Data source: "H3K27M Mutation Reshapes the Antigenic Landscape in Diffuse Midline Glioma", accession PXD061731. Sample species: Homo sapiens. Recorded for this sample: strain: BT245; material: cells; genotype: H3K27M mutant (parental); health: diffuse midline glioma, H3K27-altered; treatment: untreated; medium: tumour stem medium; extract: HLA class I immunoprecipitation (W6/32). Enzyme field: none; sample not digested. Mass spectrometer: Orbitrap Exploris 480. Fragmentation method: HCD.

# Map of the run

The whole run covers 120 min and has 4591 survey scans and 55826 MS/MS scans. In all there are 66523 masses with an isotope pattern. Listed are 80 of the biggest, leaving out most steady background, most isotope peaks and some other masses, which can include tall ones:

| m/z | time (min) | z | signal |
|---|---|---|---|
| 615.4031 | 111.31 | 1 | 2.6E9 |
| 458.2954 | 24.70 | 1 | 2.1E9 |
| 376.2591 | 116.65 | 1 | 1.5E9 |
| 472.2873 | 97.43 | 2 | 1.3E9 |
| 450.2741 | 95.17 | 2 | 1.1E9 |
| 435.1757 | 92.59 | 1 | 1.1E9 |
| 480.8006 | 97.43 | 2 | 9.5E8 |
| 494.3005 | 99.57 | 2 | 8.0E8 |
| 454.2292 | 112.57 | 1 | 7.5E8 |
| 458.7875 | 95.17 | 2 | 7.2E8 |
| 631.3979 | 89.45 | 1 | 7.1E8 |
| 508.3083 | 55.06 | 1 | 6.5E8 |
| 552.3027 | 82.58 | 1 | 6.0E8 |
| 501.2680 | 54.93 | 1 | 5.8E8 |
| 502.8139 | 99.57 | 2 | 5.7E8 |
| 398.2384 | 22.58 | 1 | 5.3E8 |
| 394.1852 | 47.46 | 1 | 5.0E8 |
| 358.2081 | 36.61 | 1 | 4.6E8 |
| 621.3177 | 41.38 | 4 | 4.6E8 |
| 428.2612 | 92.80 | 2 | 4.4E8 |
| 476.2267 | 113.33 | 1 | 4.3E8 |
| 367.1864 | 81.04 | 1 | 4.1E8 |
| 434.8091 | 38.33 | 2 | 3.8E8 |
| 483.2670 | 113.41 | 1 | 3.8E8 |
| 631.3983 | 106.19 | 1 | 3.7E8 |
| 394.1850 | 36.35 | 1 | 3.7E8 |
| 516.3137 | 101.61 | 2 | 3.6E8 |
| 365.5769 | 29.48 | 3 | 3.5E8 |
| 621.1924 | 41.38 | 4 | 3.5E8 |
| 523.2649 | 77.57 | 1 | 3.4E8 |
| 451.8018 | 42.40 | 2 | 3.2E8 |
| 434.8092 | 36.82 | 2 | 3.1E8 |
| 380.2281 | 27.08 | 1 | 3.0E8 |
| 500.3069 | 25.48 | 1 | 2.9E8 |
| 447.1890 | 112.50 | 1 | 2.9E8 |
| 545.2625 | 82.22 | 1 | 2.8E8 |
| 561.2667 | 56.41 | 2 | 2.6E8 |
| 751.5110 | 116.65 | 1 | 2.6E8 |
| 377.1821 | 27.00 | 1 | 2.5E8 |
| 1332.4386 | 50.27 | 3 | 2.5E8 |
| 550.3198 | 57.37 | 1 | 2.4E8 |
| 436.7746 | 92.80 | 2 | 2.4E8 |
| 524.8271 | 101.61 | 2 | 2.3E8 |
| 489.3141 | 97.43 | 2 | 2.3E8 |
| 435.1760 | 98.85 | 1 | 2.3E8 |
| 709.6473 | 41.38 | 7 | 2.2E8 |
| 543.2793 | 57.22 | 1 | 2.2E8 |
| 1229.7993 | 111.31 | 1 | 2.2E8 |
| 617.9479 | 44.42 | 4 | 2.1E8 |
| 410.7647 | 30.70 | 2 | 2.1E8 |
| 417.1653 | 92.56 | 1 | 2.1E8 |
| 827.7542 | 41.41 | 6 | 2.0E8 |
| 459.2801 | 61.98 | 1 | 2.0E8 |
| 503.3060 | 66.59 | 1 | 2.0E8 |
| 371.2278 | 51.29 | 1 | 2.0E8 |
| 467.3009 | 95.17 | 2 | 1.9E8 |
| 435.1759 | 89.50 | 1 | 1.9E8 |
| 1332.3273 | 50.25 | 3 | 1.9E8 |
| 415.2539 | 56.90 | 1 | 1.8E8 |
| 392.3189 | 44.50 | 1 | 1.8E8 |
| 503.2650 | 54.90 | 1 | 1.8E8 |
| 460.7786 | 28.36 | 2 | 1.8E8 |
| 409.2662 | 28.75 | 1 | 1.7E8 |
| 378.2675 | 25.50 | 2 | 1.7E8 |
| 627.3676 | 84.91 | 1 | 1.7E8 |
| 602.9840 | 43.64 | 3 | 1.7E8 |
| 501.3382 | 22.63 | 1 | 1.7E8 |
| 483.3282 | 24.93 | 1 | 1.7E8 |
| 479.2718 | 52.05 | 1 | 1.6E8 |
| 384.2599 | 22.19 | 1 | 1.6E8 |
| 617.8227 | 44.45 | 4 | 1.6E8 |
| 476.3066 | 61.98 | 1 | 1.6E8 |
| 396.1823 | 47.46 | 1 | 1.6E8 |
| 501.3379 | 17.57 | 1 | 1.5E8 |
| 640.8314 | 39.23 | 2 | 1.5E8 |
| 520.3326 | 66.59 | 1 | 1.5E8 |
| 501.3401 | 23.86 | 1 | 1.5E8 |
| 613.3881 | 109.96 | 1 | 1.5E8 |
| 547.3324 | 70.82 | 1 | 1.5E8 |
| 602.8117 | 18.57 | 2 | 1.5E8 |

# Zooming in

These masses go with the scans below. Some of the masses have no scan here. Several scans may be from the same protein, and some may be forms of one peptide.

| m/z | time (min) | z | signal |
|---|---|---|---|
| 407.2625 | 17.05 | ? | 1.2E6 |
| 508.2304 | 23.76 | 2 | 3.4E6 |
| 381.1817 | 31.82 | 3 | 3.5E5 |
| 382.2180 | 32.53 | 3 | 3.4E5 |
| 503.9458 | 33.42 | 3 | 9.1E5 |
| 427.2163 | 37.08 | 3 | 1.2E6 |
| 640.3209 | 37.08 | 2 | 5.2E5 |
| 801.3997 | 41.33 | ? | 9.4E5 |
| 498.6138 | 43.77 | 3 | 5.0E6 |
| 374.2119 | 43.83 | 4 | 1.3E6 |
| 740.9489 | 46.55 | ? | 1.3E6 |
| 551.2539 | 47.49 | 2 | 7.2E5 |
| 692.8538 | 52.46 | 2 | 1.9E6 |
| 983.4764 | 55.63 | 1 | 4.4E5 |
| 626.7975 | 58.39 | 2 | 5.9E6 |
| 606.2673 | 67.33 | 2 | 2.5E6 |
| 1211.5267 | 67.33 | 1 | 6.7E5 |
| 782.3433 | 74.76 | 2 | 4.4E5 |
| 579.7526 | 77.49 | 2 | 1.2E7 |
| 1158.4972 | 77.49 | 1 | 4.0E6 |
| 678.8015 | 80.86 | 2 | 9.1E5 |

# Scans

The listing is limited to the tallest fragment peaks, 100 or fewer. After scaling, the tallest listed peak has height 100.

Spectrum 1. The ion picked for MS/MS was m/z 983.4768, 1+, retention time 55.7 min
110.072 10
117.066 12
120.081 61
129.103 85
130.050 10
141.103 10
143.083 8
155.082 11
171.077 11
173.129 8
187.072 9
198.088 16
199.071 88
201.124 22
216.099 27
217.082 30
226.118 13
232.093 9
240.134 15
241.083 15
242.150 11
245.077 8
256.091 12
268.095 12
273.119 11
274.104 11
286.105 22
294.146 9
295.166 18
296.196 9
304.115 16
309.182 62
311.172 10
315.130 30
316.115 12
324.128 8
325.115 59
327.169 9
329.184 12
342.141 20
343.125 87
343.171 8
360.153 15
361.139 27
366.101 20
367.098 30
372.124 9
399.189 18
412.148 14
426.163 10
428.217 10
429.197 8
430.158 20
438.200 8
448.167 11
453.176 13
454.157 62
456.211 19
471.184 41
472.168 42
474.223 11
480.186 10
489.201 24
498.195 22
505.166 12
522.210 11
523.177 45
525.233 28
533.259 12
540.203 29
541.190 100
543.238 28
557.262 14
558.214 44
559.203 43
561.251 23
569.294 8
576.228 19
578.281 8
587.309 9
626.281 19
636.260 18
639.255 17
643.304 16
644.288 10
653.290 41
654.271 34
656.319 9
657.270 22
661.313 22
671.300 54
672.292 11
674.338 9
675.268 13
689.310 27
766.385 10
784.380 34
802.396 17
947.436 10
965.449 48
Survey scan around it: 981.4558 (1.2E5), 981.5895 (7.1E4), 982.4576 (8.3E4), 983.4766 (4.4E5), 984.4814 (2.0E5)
Peptide: QSGSESLLY, probability 90%
Source protein: Anaphase-promoting complex subunit 4 (ANAPC4, Q9UJX5)
Marked peaks:
  216.10 b2
  232.09 internal SGS
  256.09 internal GSE-H2O
  273.12 b3
  274.10 internal GSE
  286.11 internal SES-H2O
  295.17 y2
  304.12 internal SES
  342.14 b4-H2O
  343.13 b4-NH3
  360.15 b4
  361.14 internal SGSE
  471.18 b5-H2O
  472.17 b5-NH3
  489.20 b5
  558.21 b6-H2O
  559.20 b6-NH3
  576.23 b6
  661.31 a7
  671.30 b7-H2O
  672.29 b7-NH3
  689.31 b7
  784.38 b8-H2O
  802.40 b8

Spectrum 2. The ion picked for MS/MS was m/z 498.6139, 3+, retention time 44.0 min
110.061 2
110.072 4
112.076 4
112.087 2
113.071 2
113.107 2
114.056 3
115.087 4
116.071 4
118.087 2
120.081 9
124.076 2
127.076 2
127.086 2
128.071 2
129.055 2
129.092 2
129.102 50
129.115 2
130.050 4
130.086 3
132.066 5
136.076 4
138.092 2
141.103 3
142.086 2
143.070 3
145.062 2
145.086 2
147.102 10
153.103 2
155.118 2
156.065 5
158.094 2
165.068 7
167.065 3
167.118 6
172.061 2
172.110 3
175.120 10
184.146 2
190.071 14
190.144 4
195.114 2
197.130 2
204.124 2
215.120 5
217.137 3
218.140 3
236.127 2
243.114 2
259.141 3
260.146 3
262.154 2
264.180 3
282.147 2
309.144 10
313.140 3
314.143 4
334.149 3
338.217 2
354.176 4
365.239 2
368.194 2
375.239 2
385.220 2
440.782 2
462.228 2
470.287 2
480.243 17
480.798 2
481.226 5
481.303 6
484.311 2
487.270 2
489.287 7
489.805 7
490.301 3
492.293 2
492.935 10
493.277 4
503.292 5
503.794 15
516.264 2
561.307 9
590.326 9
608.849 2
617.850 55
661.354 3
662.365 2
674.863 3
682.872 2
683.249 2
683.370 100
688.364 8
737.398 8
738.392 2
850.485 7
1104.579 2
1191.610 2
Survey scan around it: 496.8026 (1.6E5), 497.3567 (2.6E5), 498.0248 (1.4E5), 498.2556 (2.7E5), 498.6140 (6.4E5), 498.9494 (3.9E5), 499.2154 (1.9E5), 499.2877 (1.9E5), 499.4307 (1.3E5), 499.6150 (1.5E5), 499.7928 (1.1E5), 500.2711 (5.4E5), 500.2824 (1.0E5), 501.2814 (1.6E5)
Peptide: KMIDRIFSGAVTR, probability 99%
Source protein: Serine/threonine-protein phosphatase 2A regulatory subunit B'' subunit beta (PPP2R3B, Q9Y5P8)
Marked peaks:
  112.09 imm(R-NH3)
  120.08 imm(F)
  129.12 imm(R)
  145.06 internal SG
  158.09 y1-NH3
  175.12 y1
  243.11 b2-NH3
  259.14 y2-NH3
  260.15 b2
  375.24 y3
  385.22 internal IDR
  487.27 b8-H2O++
  492.94 precursor-NH3+++
  503.29 y5
  503.79 y9++
  516.26 internal MIDR
  561.31 y10++
  590.33 y6
  608.85 y11-H2O++
  617.85 y11++
  674.86 y12-NH3++
  683.37 y12++
  737.40 y7
  850.49 y8
  1104.58 y10-NH3

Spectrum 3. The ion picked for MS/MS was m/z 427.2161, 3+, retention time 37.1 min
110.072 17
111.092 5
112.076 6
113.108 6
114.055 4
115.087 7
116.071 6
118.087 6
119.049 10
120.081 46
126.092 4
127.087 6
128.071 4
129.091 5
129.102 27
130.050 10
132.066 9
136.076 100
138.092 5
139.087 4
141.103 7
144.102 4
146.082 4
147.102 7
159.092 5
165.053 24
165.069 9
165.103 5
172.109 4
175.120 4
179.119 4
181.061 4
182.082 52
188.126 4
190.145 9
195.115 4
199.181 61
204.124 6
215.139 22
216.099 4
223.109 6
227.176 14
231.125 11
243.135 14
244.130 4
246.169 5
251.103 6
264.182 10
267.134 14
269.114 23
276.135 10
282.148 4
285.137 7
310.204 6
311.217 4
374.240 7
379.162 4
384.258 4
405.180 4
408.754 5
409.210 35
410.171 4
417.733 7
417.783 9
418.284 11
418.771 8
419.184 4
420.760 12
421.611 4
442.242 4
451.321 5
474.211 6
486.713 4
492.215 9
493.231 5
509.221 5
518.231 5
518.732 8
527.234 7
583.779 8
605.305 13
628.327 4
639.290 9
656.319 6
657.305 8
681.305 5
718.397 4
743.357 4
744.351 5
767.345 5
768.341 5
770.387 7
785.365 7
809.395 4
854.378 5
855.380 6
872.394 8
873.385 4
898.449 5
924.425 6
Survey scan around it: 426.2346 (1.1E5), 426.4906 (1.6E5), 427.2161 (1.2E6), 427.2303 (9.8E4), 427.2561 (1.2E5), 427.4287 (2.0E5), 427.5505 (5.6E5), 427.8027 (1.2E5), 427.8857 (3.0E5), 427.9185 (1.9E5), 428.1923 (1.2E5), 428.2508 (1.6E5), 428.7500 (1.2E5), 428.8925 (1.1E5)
Peptide: LLEDKHFQSY, probability 99%
Source protein: tRNA (34-2'-O)-methyltransferase regulator WDR6 (WDR6, Q9NNW5)
Marked peaks:
  110.07 imm(H)
  120.08 imm(F)
  136.08 imm(Y)
  182.08 y1
  199.18 a2
  227.18 b2
  251.10 y2-H2O
  269.11 y2
  379.16 y3-H2O
  442.24 b7++
  518.23 y8-H2O++
  527.23 y8++
  583.78 y9++
  681.31 y5
  718.40 b6-H2O
  809.40 y6
  924.43 y7

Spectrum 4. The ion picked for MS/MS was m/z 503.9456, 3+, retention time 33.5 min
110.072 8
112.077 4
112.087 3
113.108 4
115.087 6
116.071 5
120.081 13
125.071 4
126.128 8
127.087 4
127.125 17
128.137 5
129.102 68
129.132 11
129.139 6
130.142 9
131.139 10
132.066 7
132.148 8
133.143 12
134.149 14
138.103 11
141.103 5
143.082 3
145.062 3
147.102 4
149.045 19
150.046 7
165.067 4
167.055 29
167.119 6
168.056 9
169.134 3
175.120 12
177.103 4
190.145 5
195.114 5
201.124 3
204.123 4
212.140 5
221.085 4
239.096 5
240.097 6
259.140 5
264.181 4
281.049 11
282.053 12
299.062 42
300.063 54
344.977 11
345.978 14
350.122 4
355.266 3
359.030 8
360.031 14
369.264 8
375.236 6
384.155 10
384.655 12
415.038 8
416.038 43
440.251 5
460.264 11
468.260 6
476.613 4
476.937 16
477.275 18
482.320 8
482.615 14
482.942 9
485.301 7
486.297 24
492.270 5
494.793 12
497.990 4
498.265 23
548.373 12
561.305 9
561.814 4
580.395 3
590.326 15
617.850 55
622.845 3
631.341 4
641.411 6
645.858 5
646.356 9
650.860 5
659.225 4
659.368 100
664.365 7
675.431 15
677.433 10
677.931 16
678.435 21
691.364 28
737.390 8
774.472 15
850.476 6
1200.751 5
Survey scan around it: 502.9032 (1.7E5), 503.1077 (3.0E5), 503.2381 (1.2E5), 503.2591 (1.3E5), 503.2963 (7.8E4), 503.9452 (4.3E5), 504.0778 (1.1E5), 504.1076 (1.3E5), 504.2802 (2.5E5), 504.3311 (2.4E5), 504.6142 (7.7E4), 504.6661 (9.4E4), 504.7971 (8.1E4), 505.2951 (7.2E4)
Compared with scan 2, the neutral mass is about 16.00 Da heavier. The peaks in common include that scan's y1, y3, y6, y7, y8, y10++ and y11++. Moved by the same mass, divided by the ion's charge: that scan's y12++ to 691.36.
Peptide: KM[+15.9949]IDRIFSGAVTR, probability 99%
Source protein: Serine/threonine-protein phosphatase 2A regulatory subunit B'' subunit beta (PPP2R3B, Q9Y5P8)
Marked peaks:
  112.09 imm(R-NH3)
  120.08 imm(F)
  175.12 y1
  195.11 b3++
  212.14 b2-CH4SO
  259.14 y2-NH3
  375.24 y3
  440.25 b4-CH4SO
  482.62 precursor-CH4SO+++
  494.79 y9-H2O++
  498.27 precursor-NH3+++
  561.31 y10++
  590.33 y6
  617.85 y11++
  659.37 y12-CH4SO++
  691.36 y12++
  737.39 y7
  850.48 y8

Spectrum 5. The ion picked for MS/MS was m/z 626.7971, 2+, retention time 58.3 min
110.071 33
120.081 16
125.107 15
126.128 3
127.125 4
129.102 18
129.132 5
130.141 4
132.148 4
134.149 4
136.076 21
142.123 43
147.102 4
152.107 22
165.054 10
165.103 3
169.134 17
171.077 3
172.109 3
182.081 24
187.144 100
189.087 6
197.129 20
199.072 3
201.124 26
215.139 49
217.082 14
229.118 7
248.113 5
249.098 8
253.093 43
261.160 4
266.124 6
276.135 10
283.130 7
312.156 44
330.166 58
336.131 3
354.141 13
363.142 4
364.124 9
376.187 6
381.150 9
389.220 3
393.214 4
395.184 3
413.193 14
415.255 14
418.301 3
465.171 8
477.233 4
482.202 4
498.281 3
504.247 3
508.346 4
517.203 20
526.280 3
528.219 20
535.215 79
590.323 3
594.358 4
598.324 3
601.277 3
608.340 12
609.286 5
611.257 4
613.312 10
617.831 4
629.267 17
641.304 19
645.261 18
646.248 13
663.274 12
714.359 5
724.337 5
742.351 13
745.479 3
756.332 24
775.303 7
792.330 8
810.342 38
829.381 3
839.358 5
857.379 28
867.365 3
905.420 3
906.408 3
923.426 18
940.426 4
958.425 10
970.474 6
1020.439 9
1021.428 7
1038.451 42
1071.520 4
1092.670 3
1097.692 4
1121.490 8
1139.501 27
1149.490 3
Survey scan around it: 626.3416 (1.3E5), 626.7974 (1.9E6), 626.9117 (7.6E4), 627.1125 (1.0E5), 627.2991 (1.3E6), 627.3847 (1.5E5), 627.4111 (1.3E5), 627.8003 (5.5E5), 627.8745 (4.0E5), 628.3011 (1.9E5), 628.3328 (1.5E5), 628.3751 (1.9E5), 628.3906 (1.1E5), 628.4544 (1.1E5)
Peptide: LTDIFQHDTY, probability 99%
Source protein: Coiled-coil domain-containing protein 127 (CCDC127, Q96BQ5)
Marked peaks:
  110.07 imm(H)
  120.08 imm(F)
  136.08 imm(Y)
  182.08 y1
  187.14 a2
  189.09 internal TD-CO
  197.13 b2-H2O
  199.07 internal TD-H2O
  201.12 internal DI-CO
  215.14 b2
  217.08 internal TD
  229.12 internal DI
  253.09 internal HD
  261.16 internal IF
  266.12 internal QH
  276.14 internal FQ
  283.13 y2
  312.16 b3-H2O
  330.17 b3
  336.13 internal HDT-H2O
  354.14 internal HDT
  376.19 internal DIF
  381.15 internal QHD
  389.22 internal IFQ
  413.19 internal FQH
  477.23 internal TDIF
  482.20 internal QHDT
  504.25 internal DIFQ
  517.20 y4-H2O
  526.28 internal IFQH
  528.22 internal FQHD
  535.22 y4
  590.32 b5
  645.26 y5-H2O
  646.25 y5-NH3
  663.27 y5
  792.33 y6-H2O
  810.34 y6
  905.42 y7-H2O
  906.41 y7-NH3
  923.43 y7
  1020.44 y8-H2O
  1021.43 y8-NH3
  1038.45 y8
  1071.52 b9
  1121.49 y9-H2O
  1139.50 y9

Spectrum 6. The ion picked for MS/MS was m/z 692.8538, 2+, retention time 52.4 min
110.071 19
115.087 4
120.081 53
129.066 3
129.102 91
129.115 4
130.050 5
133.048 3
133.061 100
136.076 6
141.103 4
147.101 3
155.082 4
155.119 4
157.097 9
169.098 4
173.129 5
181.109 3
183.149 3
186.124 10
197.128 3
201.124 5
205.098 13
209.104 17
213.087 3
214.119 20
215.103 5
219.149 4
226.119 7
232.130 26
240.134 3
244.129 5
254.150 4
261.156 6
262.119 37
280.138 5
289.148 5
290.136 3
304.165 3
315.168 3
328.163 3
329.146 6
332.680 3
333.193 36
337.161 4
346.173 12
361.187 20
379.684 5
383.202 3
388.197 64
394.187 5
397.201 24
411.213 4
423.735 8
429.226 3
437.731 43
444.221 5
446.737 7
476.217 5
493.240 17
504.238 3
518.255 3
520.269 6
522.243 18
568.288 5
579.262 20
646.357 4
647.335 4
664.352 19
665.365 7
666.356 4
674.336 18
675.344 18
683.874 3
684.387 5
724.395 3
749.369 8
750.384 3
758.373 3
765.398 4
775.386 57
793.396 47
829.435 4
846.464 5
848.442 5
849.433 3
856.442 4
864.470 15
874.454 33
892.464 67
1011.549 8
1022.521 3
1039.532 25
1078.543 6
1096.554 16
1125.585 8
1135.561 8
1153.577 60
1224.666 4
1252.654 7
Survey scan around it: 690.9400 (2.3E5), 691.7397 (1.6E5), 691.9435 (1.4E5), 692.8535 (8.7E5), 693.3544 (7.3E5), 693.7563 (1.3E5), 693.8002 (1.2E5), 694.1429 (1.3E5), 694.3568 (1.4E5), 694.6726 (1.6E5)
Peptide: HAAGGQGLTVFGGVN, probability 99%
Source protein: Tyrosine-protein kinase Fyn (FYN, P06241)
Marked peaks:
  110.07 imm(H)
  120.08 imm(F)
  129.07 internal AG
  129.10 internal GV-CO
  133.06 y1
  157.10 internal GV
  173.13 internal TV-CO
  181.11 a2
  201.12 internal TV
  205.10 internal FG
  209.10 b2
  214.12 y2-H2O
  215.10 y2-NH3
  232.13 y2
  262.12 internal FGG
  280.14 b3
  289.15 y3
  290.14 b7++
  304.17 internal VFG
  328.16 y4-H2O
  329.15 y4-NH3
  337.16 b4
  346.17 y4
  361.19 internal VFGG
  388.20 b9-H2O++
  394.19 b5
  397.20 b9++
  437.73 b10-H2O++
  446.74 b10++
  476.22 y5-NH3
  493.24 y5
  504.24 b6-H2O
  520.27 b11++
  522.24 b6
  568.29 b13-H2O++
  579.26 b7
  674.34 b8-H2O
  675.34 y7-H2O
  765.40 a9
  775.39 b9-H2O
  793.40 b9
  864.47 a10
  874.45 b10-H2O
  892.46 b10
  1039.53 b11
  1078.54 b12-H2O
  1096.55 b12
  1125.59 a13
  1135.56 b13-H2O
  1153.58 b13
  1252.65 b14

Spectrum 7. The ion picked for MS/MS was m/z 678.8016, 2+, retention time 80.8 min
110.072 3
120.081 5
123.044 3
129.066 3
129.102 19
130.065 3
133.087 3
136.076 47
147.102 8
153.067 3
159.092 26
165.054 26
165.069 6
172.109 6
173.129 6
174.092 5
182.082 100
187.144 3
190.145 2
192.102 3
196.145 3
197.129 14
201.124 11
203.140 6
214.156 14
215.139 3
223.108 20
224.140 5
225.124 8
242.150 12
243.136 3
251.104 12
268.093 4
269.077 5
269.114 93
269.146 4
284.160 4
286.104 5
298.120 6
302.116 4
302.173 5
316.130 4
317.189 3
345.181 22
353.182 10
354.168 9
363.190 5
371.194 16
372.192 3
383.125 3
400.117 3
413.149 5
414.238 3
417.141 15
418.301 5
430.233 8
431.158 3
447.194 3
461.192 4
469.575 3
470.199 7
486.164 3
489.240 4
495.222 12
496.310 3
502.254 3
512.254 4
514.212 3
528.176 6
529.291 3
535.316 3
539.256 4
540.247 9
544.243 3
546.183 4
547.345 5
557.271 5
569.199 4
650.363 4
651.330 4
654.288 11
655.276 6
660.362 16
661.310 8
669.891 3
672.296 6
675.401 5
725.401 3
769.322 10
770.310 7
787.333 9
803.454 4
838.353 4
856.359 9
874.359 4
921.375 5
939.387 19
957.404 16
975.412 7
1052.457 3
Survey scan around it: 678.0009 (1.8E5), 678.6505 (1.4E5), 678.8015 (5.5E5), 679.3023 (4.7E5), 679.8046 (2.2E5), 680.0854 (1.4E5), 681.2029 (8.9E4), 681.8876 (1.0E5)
Peptide: QLEWDDSTLSY, probability 99%
Source protein: Calsyntenin-1 (CLSTN1, O94985)
Marked peaks:
  136.08 imm(Y)
  159.09 imm(W)
  173.13 internal LS-CO
  182.08 y1
  187.14 internal TL-CO
  197.13 internal TL-H2O
  201.12 internal LS
  214.16 a2
  215.14 internal TL
  224.14 b2-H2O
  225.12 b2-NH3
  242.15 b2
  243.14 internal LE
  251.10 y2-H2O
  269.11 y2
  284.16 internal STL-H2O
  298.12 internal EW-H2O
  302.12 internal WD
  302.17 internal STL
  316.13 internal EW
  353.18 b3-H2O
  354.17 b3-NH3
  371.19 b3
  413.15 internal EWD-H2O
  417.14 internal WDD
  431.16 internal EWD
  539.26 b4-H2O
  540.25 b4-NH3
  544.24 internal LEWD
  546.18 internal EWDD
  557.27 b4
  654.29 b5-H2O
  655.28 b5-NH3
  672.30 b5
  769.32 b6-H2O
  770.31 b6-NH3
  787.33 b6
  856.36 b7-H2O
  874.36 b7
  957.40 b8-H2O
  975.41 b8

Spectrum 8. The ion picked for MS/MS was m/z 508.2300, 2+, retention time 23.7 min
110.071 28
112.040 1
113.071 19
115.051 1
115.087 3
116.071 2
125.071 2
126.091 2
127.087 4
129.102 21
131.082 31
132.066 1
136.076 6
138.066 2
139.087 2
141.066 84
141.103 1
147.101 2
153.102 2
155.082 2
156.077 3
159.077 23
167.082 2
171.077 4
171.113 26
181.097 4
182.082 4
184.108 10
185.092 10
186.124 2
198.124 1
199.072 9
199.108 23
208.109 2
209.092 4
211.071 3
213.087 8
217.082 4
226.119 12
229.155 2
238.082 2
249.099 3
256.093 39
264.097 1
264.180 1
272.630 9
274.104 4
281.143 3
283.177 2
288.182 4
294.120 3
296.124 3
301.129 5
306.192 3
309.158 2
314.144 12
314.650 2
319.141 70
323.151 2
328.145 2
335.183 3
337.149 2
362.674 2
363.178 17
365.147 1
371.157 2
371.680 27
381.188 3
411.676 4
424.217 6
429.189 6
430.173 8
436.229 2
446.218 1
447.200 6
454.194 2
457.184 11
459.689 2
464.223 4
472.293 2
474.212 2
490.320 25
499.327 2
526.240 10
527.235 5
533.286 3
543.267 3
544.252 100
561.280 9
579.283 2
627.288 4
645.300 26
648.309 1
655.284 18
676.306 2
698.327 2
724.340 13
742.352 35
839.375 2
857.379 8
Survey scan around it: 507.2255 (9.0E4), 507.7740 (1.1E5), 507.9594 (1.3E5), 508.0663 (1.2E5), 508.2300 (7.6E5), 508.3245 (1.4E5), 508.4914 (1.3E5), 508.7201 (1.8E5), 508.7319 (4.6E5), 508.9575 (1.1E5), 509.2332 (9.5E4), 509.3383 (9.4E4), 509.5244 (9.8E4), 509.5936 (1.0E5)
Peptide: GTDPTPQHY, probability 99%
Source protein: Tyrosine-protein kinase Fyn (FYN, P06241)
Marked peaks:
  110.07 imm(H)
  131.08 a2
  136.08 imm(Y)
  141.07 b2-H2O
  159.08 b2
  171.11 internal PT-CO
  181.10 internal PT-H2O
  182.08 y1
  185.09 internal DP-CO
  198.12 internal PQ-CO
  199.07 internal TD-H2O
  199.11 internal PT
  213.09 internal DP
  217.08 internal TD
  226.12 internal PQ
  256.09 b3-H2O
  272.63 y4++
  274.10 b3
  301.13 y2-H2O
  319.14 y2
  323.15 y5++
  362.67 y6-H2O++
  363.18 internal PQH
  371.16 b4
  371.68 y6++
  424.22 internal PTPQ
  429.19 y7++
  430.17 y3-NH3
  447.20 y3
  454.19 b5-H2O
  464.22 internal TPQH
  526.24 y4-H2O
  544.25 y4
  561.28 internal PTPQH
  627.29 y5-H2O
  645.30 y5
  724.34 y6-H2O
  742.35 y6
  839.38 y7-H2O
  857.38 y7

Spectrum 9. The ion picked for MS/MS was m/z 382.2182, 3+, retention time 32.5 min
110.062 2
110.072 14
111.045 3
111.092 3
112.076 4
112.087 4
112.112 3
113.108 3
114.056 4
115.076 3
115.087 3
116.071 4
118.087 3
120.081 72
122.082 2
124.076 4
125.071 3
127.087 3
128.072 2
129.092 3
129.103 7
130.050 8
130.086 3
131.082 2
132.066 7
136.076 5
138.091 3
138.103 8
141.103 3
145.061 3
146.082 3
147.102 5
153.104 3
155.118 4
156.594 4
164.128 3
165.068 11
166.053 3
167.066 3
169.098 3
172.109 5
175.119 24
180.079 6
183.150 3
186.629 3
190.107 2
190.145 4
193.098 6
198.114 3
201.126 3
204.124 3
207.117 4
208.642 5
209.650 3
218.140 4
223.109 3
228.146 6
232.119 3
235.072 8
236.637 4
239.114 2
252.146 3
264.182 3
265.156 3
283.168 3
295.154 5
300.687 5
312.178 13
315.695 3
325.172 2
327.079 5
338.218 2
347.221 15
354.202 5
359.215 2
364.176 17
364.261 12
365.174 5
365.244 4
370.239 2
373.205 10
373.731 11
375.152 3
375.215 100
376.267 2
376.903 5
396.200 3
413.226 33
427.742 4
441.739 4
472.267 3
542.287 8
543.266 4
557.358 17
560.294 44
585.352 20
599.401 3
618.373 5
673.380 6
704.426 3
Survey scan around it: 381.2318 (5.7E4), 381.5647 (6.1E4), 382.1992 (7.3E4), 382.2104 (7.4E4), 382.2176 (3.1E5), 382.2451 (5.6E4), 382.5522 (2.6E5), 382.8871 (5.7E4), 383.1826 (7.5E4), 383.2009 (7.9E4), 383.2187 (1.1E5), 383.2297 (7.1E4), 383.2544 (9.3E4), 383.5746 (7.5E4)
Peptide: RAFPLFTHR, probability 99%
Source protein: Probable aminopeptidase NPEPL1 (NPEPL1, Q8NDH3)
Marked peaks:
  110.07 imm(H)
  112.09 imm(R-NH3)
  120.08 imm(F)
  156.59 y2++
  175.12 y1
  198.11 y3-H2O++
  207.12 y3++
  228.15 b2
  236.64 b4++
  239.11 internal TH
  295.15 y2-NH3
  312.18 y2
  347.22 a3
  375.22 b3
  396.20 y3-NH3
  413.23 y3
  472.27 b4
  542.29 y4-H2O
  543.27 y4-NH3
  557.36 a5
  560.29 y4
  585.35 b5
  673.38 y5

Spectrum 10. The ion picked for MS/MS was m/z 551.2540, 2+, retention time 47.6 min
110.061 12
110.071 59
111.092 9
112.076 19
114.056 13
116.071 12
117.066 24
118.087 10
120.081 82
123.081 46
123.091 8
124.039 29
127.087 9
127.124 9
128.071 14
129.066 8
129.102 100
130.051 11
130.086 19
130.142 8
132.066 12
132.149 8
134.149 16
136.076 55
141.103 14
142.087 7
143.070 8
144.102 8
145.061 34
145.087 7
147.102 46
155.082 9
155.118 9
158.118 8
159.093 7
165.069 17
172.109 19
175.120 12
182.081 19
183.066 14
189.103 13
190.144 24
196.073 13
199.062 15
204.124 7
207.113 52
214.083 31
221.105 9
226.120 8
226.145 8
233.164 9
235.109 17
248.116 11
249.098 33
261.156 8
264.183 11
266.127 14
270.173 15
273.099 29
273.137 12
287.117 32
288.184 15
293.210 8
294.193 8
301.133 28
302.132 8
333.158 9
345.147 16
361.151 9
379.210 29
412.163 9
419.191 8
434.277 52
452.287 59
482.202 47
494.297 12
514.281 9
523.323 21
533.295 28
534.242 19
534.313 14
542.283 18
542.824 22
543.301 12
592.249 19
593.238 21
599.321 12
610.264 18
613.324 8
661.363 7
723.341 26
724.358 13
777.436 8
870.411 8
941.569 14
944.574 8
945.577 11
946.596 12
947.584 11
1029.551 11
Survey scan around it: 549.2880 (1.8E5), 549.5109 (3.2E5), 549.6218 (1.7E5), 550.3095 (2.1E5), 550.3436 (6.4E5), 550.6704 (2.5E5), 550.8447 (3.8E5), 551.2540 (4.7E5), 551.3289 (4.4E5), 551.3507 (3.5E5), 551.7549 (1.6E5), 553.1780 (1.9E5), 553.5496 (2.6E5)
Peptide: GSSFIQHYY, probability 99%
Source protein: Nuclear transport factor 2 (NUTF2, P61970)
Marked peaks:
  110.07 imm(H)
  117.07 a2
  120.08 imm(F)
  136.08 imm(Y)
  145.06 b2
  182.08 y1
  214.08 b3-H2O
  345.15 y2
  361.15 b4-H2O
  379.21 internal IQH
  482.20 y3
  592.25 y4-H2O
  593.24 y4-NH3
  610.26 y4
  723.34 y5
  870.41 y6

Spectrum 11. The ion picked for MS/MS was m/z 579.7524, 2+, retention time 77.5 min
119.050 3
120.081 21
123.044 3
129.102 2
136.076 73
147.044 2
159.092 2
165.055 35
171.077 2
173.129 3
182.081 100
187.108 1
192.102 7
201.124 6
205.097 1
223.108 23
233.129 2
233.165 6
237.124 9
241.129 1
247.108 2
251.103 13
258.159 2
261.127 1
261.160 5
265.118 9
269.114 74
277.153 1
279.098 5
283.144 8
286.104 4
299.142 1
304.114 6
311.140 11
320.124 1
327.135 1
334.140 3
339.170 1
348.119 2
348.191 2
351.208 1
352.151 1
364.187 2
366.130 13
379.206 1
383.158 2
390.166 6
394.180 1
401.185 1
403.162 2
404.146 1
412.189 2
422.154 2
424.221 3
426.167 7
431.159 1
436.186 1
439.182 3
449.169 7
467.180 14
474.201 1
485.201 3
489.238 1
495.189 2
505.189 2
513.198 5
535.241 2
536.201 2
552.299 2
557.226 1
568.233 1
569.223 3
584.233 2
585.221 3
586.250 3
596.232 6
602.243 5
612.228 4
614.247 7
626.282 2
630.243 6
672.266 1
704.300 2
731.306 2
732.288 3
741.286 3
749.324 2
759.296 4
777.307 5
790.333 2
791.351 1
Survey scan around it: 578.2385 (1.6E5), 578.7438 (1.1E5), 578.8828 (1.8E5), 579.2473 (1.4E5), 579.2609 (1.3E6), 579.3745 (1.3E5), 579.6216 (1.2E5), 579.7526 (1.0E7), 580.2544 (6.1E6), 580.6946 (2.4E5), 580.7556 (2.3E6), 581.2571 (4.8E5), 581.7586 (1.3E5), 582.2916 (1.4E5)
Peptide: YTSDYFISY, probability 99%
Source protein: Protein C-ets-1 (ETS1, P14921)
Marked peaks:
  120.08 imm(F)
  136.08 imm(Y)
  173.13 internal IS-CO
  182.08 y1
  201.12 internal IS
  233.17 internal FI-CO
  237.12 a2
  247.11 b2-H2O
  251.10 y2-H2O
  261.16 internal FI
  265.12 b2
  269.11 y2
  279.10 internal DY
  283.14 internal YF-CO
  286.10 internal TSD-H2O
  304.11 internal TSD
  311.14 internal YF
  334.14 b3-H2O
  348.12 internal SDY-H2O
  348.19 internal FIS
  352.15 b3
  364.19 y3-H2O
  366.13 internal SDY
  424.22 internal YFI
  426.17 internal DYF
  439.18 a4
  449.17 b4-H2O
  467.18 b4
  513.20 internal SDYF
  602.24 a5
  612.23 b5-H2O
  630.24 b5
  759.30 b6-H2O
  777.31 b6

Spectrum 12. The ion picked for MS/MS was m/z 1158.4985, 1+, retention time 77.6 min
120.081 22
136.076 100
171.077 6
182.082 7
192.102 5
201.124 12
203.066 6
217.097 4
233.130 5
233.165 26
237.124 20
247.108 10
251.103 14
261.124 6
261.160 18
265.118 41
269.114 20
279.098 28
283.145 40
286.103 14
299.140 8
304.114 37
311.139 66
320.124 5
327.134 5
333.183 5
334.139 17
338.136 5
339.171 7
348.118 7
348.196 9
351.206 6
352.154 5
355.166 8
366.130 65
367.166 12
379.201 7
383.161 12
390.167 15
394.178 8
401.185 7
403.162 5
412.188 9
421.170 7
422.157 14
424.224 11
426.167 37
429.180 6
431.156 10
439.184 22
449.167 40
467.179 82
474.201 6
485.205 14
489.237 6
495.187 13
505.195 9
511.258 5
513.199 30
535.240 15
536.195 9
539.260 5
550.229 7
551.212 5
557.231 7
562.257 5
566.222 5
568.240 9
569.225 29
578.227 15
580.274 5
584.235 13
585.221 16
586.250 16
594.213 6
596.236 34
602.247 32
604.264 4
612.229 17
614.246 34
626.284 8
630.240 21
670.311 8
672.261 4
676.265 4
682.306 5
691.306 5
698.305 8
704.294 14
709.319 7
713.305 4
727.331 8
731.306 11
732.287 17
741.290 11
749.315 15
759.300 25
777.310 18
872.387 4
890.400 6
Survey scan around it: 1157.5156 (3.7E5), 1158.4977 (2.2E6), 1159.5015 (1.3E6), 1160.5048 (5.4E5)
The same neutral mass as scan 11, at another charge and at about the same time. The peaks in common include that scan's b2, b3, b4, b5, b6, y1 and y2.
Peptide: YTSDYFISY, probability 99%
Source protein: Protein C-ets-1 (ETS1, P14921)
Marked peaks:
  120.08 imm(F)
  136.08 imm(Y)
  182.08 y1
  237.12 a2
  251.10 y2-H2O
  265.12 b2
  269.11 y2
  286.10 internal TSD-H2O
  304.11 internal TSD
  348.12 internal SDY-H2O
  348.20 internal FIS
  352.15 b3
  366.13 internal SDY
  424.22 internal YFI
  426.17 internal DYF
  439.18 a4
  449.17 b4-H2O
  467.18 b4
  511.26 y4-H2O
  513.20 internal SDYF
  602.25 a5
  612.23 b5-H2O
  630.24 b5
  749.32 a6
  759.30 b6-H2O
  777.31 b6
  872.39 b7-H2O
  890.40 b7

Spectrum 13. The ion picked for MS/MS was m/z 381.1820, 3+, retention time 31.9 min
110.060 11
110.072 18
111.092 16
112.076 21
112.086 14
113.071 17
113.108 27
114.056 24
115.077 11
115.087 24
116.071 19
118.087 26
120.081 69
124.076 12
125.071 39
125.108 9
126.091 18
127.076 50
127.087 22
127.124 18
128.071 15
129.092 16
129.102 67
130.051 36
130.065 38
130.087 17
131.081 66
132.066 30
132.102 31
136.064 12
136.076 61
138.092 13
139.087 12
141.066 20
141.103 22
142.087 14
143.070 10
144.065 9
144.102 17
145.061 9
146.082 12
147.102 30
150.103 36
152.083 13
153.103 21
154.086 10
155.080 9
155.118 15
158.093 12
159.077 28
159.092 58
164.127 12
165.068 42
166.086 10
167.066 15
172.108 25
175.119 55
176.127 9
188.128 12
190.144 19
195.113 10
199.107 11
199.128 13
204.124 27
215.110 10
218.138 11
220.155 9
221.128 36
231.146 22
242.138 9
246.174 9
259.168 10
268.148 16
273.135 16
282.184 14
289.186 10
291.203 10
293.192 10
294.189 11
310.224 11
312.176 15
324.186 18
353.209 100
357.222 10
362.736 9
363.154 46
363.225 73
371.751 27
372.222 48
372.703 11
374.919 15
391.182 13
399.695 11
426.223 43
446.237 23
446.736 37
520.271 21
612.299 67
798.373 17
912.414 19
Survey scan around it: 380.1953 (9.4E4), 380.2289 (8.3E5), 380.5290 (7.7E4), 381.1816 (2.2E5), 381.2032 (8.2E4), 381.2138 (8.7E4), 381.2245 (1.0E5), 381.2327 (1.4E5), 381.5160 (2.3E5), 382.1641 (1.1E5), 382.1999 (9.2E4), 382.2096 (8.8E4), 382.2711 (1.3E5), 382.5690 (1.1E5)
Peptide: ASANWWNHR, probability 99%
Source protein: Acyl-CoA 6-desaturase (FADS2, O95864)
Marked peaks:
  110.07 imm(H)
  112.09 imm(R-NH3)
  131.08 a2
  141.07 b2-H2O
  158.09 y1-NH3
  159.08 b2
  159.09 imm(W)
  175.12 y1
  312.18 y2
  391.18 y5-NH3++
  399.70 y5++
  426.22 y3
  612.30 y4
  798.37 y5
  912.41 y6

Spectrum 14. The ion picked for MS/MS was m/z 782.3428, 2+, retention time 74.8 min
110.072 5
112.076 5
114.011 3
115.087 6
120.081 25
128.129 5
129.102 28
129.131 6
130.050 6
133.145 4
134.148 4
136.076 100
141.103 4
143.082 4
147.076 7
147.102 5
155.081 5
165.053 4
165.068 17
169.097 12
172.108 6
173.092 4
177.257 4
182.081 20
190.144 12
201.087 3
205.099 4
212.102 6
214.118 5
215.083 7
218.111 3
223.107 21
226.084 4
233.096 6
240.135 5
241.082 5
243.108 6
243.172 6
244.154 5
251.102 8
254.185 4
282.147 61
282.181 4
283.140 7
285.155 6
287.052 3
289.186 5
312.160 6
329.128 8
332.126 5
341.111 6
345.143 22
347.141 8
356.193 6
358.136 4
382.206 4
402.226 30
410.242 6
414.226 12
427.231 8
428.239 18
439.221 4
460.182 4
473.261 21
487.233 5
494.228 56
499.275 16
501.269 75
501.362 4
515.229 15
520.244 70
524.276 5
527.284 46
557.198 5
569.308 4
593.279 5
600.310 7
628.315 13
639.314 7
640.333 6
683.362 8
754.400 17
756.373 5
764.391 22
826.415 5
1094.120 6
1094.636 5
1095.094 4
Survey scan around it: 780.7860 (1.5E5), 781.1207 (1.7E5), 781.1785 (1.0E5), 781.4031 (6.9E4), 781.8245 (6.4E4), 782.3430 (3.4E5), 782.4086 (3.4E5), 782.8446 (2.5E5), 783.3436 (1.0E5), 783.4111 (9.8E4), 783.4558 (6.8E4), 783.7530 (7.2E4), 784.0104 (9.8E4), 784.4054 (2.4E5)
Peptide: MTNPAIQNDFSYY, probability 99%
Source protein: CYFIP-related Rac1 interactor B (CYRIB, Q9NUQ9)
Marked peaks:
  120.08 imm(F)
  136.08 imm(Y)
  182.08 y1
  205.10 a2
  215.08 b2-H2O
  233.10 b2
  282.18 internal PAI
  283.14 internal NPA
  329.13 b3-H2O
  345.14 y2
  347.14 b3
  356.19 internal IQN
  358.14 internal QND
  410.24 internal PAIQ
  427.23 internal AIQN
  487.23 a5
  515.23 b5
  628.32 b6
  639.31 internal PAIQND
  756.37 b7

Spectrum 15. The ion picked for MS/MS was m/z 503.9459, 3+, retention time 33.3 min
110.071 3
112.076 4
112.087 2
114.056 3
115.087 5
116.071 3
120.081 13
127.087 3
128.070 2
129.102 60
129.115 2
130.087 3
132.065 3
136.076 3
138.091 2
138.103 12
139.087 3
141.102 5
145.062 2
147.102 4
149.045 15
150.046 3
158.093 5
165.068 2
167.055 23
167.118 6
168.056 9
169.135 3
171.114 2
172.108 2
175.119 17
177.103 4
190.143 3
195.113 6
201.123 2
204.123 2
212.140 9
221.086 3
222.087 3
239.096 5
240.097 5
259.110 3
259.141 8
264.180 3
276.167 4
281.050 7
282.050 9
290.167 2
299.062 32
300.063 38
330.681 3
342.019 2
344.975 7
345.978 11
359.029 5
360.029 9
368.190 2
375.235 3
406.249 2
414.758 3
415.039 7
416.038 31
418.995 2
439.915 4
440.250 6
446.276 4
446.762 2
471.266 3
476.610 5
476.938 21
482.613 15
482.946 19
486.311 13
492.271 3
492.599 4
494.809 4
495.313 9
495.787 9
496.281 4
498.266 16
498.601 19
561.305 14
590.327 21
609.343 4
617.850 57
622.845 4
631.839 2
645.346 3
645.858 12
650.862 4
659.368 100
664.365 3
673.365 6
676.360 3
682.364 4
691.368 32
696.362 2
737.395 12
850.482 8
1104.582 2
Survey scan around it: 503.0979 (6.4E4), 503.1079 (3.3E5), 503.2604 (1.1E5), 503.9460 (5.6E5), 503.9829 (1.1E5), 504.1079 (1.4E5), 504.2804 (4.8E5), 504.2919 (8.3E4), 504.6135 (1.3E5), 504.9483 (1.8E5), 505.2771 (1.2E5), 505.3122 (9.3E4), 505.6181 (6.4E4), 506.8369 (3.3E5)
The same precursor as scan 4 and at about the same time. Recurring here: that scan's y1, y3, y6, y7, y8, y10++, y11++ and y12++.
Peptide: KM[+15.9949]IDRIFSGAVTR, probability 99%
Source protein: Serine/threonine-protein phosphatase 2A regulatory subunit B'' subunit beta (PPP2R3B, Q9Y5P8)
Marked peaks:
  112.09 imm(R-NH3)
  120.08 imm(F)
  129.12 imm(R)
  158.09 y1-NH3
  175.12 y1
  195.11 b3++
  212.14 b2-CH4SO
  259.11 b2-NH3
  259.14 y2-NH3
  276.17 y2
  330.68 b5++
  375.24 y3
  440.25 b4-CH4SO
  446.28 y4
  482.61 precursor-CH4SO+++
  482.95 precursor-CH4SO+++ isotope
  498.27 precursor-NH3+++
  498.60 precursor-NH3+++ isotope
  561.31 y10++
  590.33 y6
  617.85 y11++
  659.37 y12-CH4SO++
  682.36 y12-H2O++
  691.37 y12++
  737.40 y7
  850.48 y8
  1104.58 y10-NH3

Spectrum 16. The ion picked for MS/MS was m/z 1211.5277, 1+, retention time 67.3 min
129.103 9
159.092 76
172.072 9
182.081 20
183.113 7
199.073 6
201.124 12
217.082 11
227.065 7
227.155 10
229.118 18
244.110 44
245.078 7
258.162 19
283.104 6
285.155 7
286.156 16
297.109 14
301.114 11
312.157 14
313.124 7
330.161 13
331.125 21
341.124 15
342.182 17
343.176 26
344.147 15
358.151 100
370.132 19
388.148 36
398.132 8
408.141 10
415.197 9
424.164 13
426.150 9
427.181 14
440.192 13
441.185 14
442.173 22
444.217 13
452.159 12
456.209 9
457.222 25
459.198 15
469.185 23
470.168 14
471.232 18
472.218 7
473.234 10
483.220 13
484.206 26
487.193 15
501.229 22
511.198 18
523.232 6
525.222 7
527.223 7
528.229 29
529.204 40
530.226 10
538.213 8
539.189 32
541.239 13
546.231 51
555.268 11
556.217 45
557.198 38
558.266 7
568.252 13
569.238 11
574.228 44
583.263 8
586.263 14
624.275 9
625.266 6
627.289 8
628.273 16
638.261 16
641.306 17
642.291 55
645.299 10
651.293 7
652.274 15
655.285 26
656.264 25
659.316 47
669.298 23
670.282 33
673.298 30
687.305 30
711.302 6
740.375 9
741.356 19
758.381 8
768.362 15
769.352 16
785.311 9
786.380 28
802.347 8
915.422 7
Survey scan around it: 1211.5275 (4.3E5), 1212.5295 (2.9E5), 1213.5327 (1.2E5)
Peptide: ISENGWVEDY, probability 99%
Source protein: E3 ubiquitin-protein ligase CHIP (STUB1, Q9UNE7)
Marked peaks:
  159.09 imm(W)
  182.08 y1
  201.12 b2
  283.10 internal ENG-H2O
  297.11 y2
  301.11 internal ENG
  330.16 b3
  331.13 internal SEN
  343.18 internal GWV
  344.15 internal VED
  358.15 internal NGW
  388.15 internal SENG
  408.14 y3-H2O
  415.20 internal WVE
  426.15 y3
  444.22 b4
  457.22 internal NGWV
  472.22 internal GWVE
  473.23 a5
  483.22 b5-H2O
  484.21 b5-NH3
  487.19 internal ENGW
  501.23 b5
  525.22 y4
  530.23 internal WVED
  659.32 a6
  669.30 b6-H2O
  670.28 b6-NH3
  687.31 b6
  711.30 y5
  758.38 a7
  768.36 b7-H2O
  769.35 b7-NH3
  786.38 b7
  915.42 b8

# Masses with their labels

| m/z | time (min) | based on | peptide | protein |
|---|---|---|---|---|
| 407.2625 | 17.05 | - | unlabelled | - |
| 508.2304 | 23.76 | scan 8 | GTDPTPQHY | FYN |
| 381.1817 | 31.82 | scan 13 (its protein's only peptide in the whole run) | ASANWWNHR | FADS2 (rests on one peptide) |
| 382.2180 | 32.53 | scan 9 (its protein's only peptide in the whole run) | RAFPLFTHR | NPEPL1 (rests on one peptide) |
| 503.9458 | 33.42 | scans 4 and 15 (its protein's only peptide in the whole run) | KM[+15.9949]IDRIFSGAVTR | PPP2R3B (rests on one peptide) |
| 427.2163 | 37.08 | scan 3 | LLEDKHFQSY | WDR6 |
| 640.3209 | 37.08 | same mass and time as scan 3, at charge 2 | LLEDKHFQSY | WDR6 |
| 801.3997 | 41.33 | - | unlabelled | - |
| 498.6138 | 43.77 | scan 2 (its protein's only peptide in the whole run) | KMIDRIFSGAVTR | PPP2R3B (rests on one peptide) |
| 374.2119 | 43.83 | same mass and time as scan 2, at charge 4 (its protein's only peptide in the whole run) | KMIDRIFSGAVTR | PPP2R3B (rests on one peptide) |
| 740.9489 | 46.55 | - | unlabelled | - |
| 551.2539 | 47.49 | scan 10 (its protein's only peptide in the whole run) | GSSFIQHYY | NUTF2 (rests on one peptide) |
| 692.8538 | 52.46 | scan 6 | HAAGGQGLTVFGGVN | FYN |
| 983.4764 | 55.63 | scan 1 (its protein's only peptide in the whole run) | QSGSESLLY | ANAPC4 (rests on one peptide) |
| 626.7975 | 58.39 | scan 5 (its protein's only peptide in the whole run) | LTDIFQHDTY | CCDC127 (rests on one peptide) |
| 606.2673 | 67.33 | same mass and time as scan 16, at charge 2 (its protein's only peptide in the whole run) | ISENGWVEDY | STUB1 (rests on one peptide) |
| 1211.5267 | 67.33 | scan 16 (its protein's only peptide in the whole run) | ISENGWVEDY | STUB1 (rests on one peptide) |
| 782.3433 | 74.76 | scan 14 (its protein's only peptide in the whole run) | MTNPAIQNDFSYY | CYRIB (rests on one peptide) |
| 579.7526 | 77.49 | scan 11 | YTSDYFISY | ETS1 |
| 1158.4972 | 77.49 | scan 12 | YTSDYFISY | ETS1 |
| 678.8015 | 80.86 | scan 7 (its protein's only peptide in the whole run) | QLEWDDSTLSY | CLSTN1 (rests on one peptide) |

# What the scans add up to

- Scans 6 and 8: 2 peptides of Tyrosine-protein kinase Fyn (FYN, P06241). These scans cover residues 31-39 and 54-68 of its 537 residues.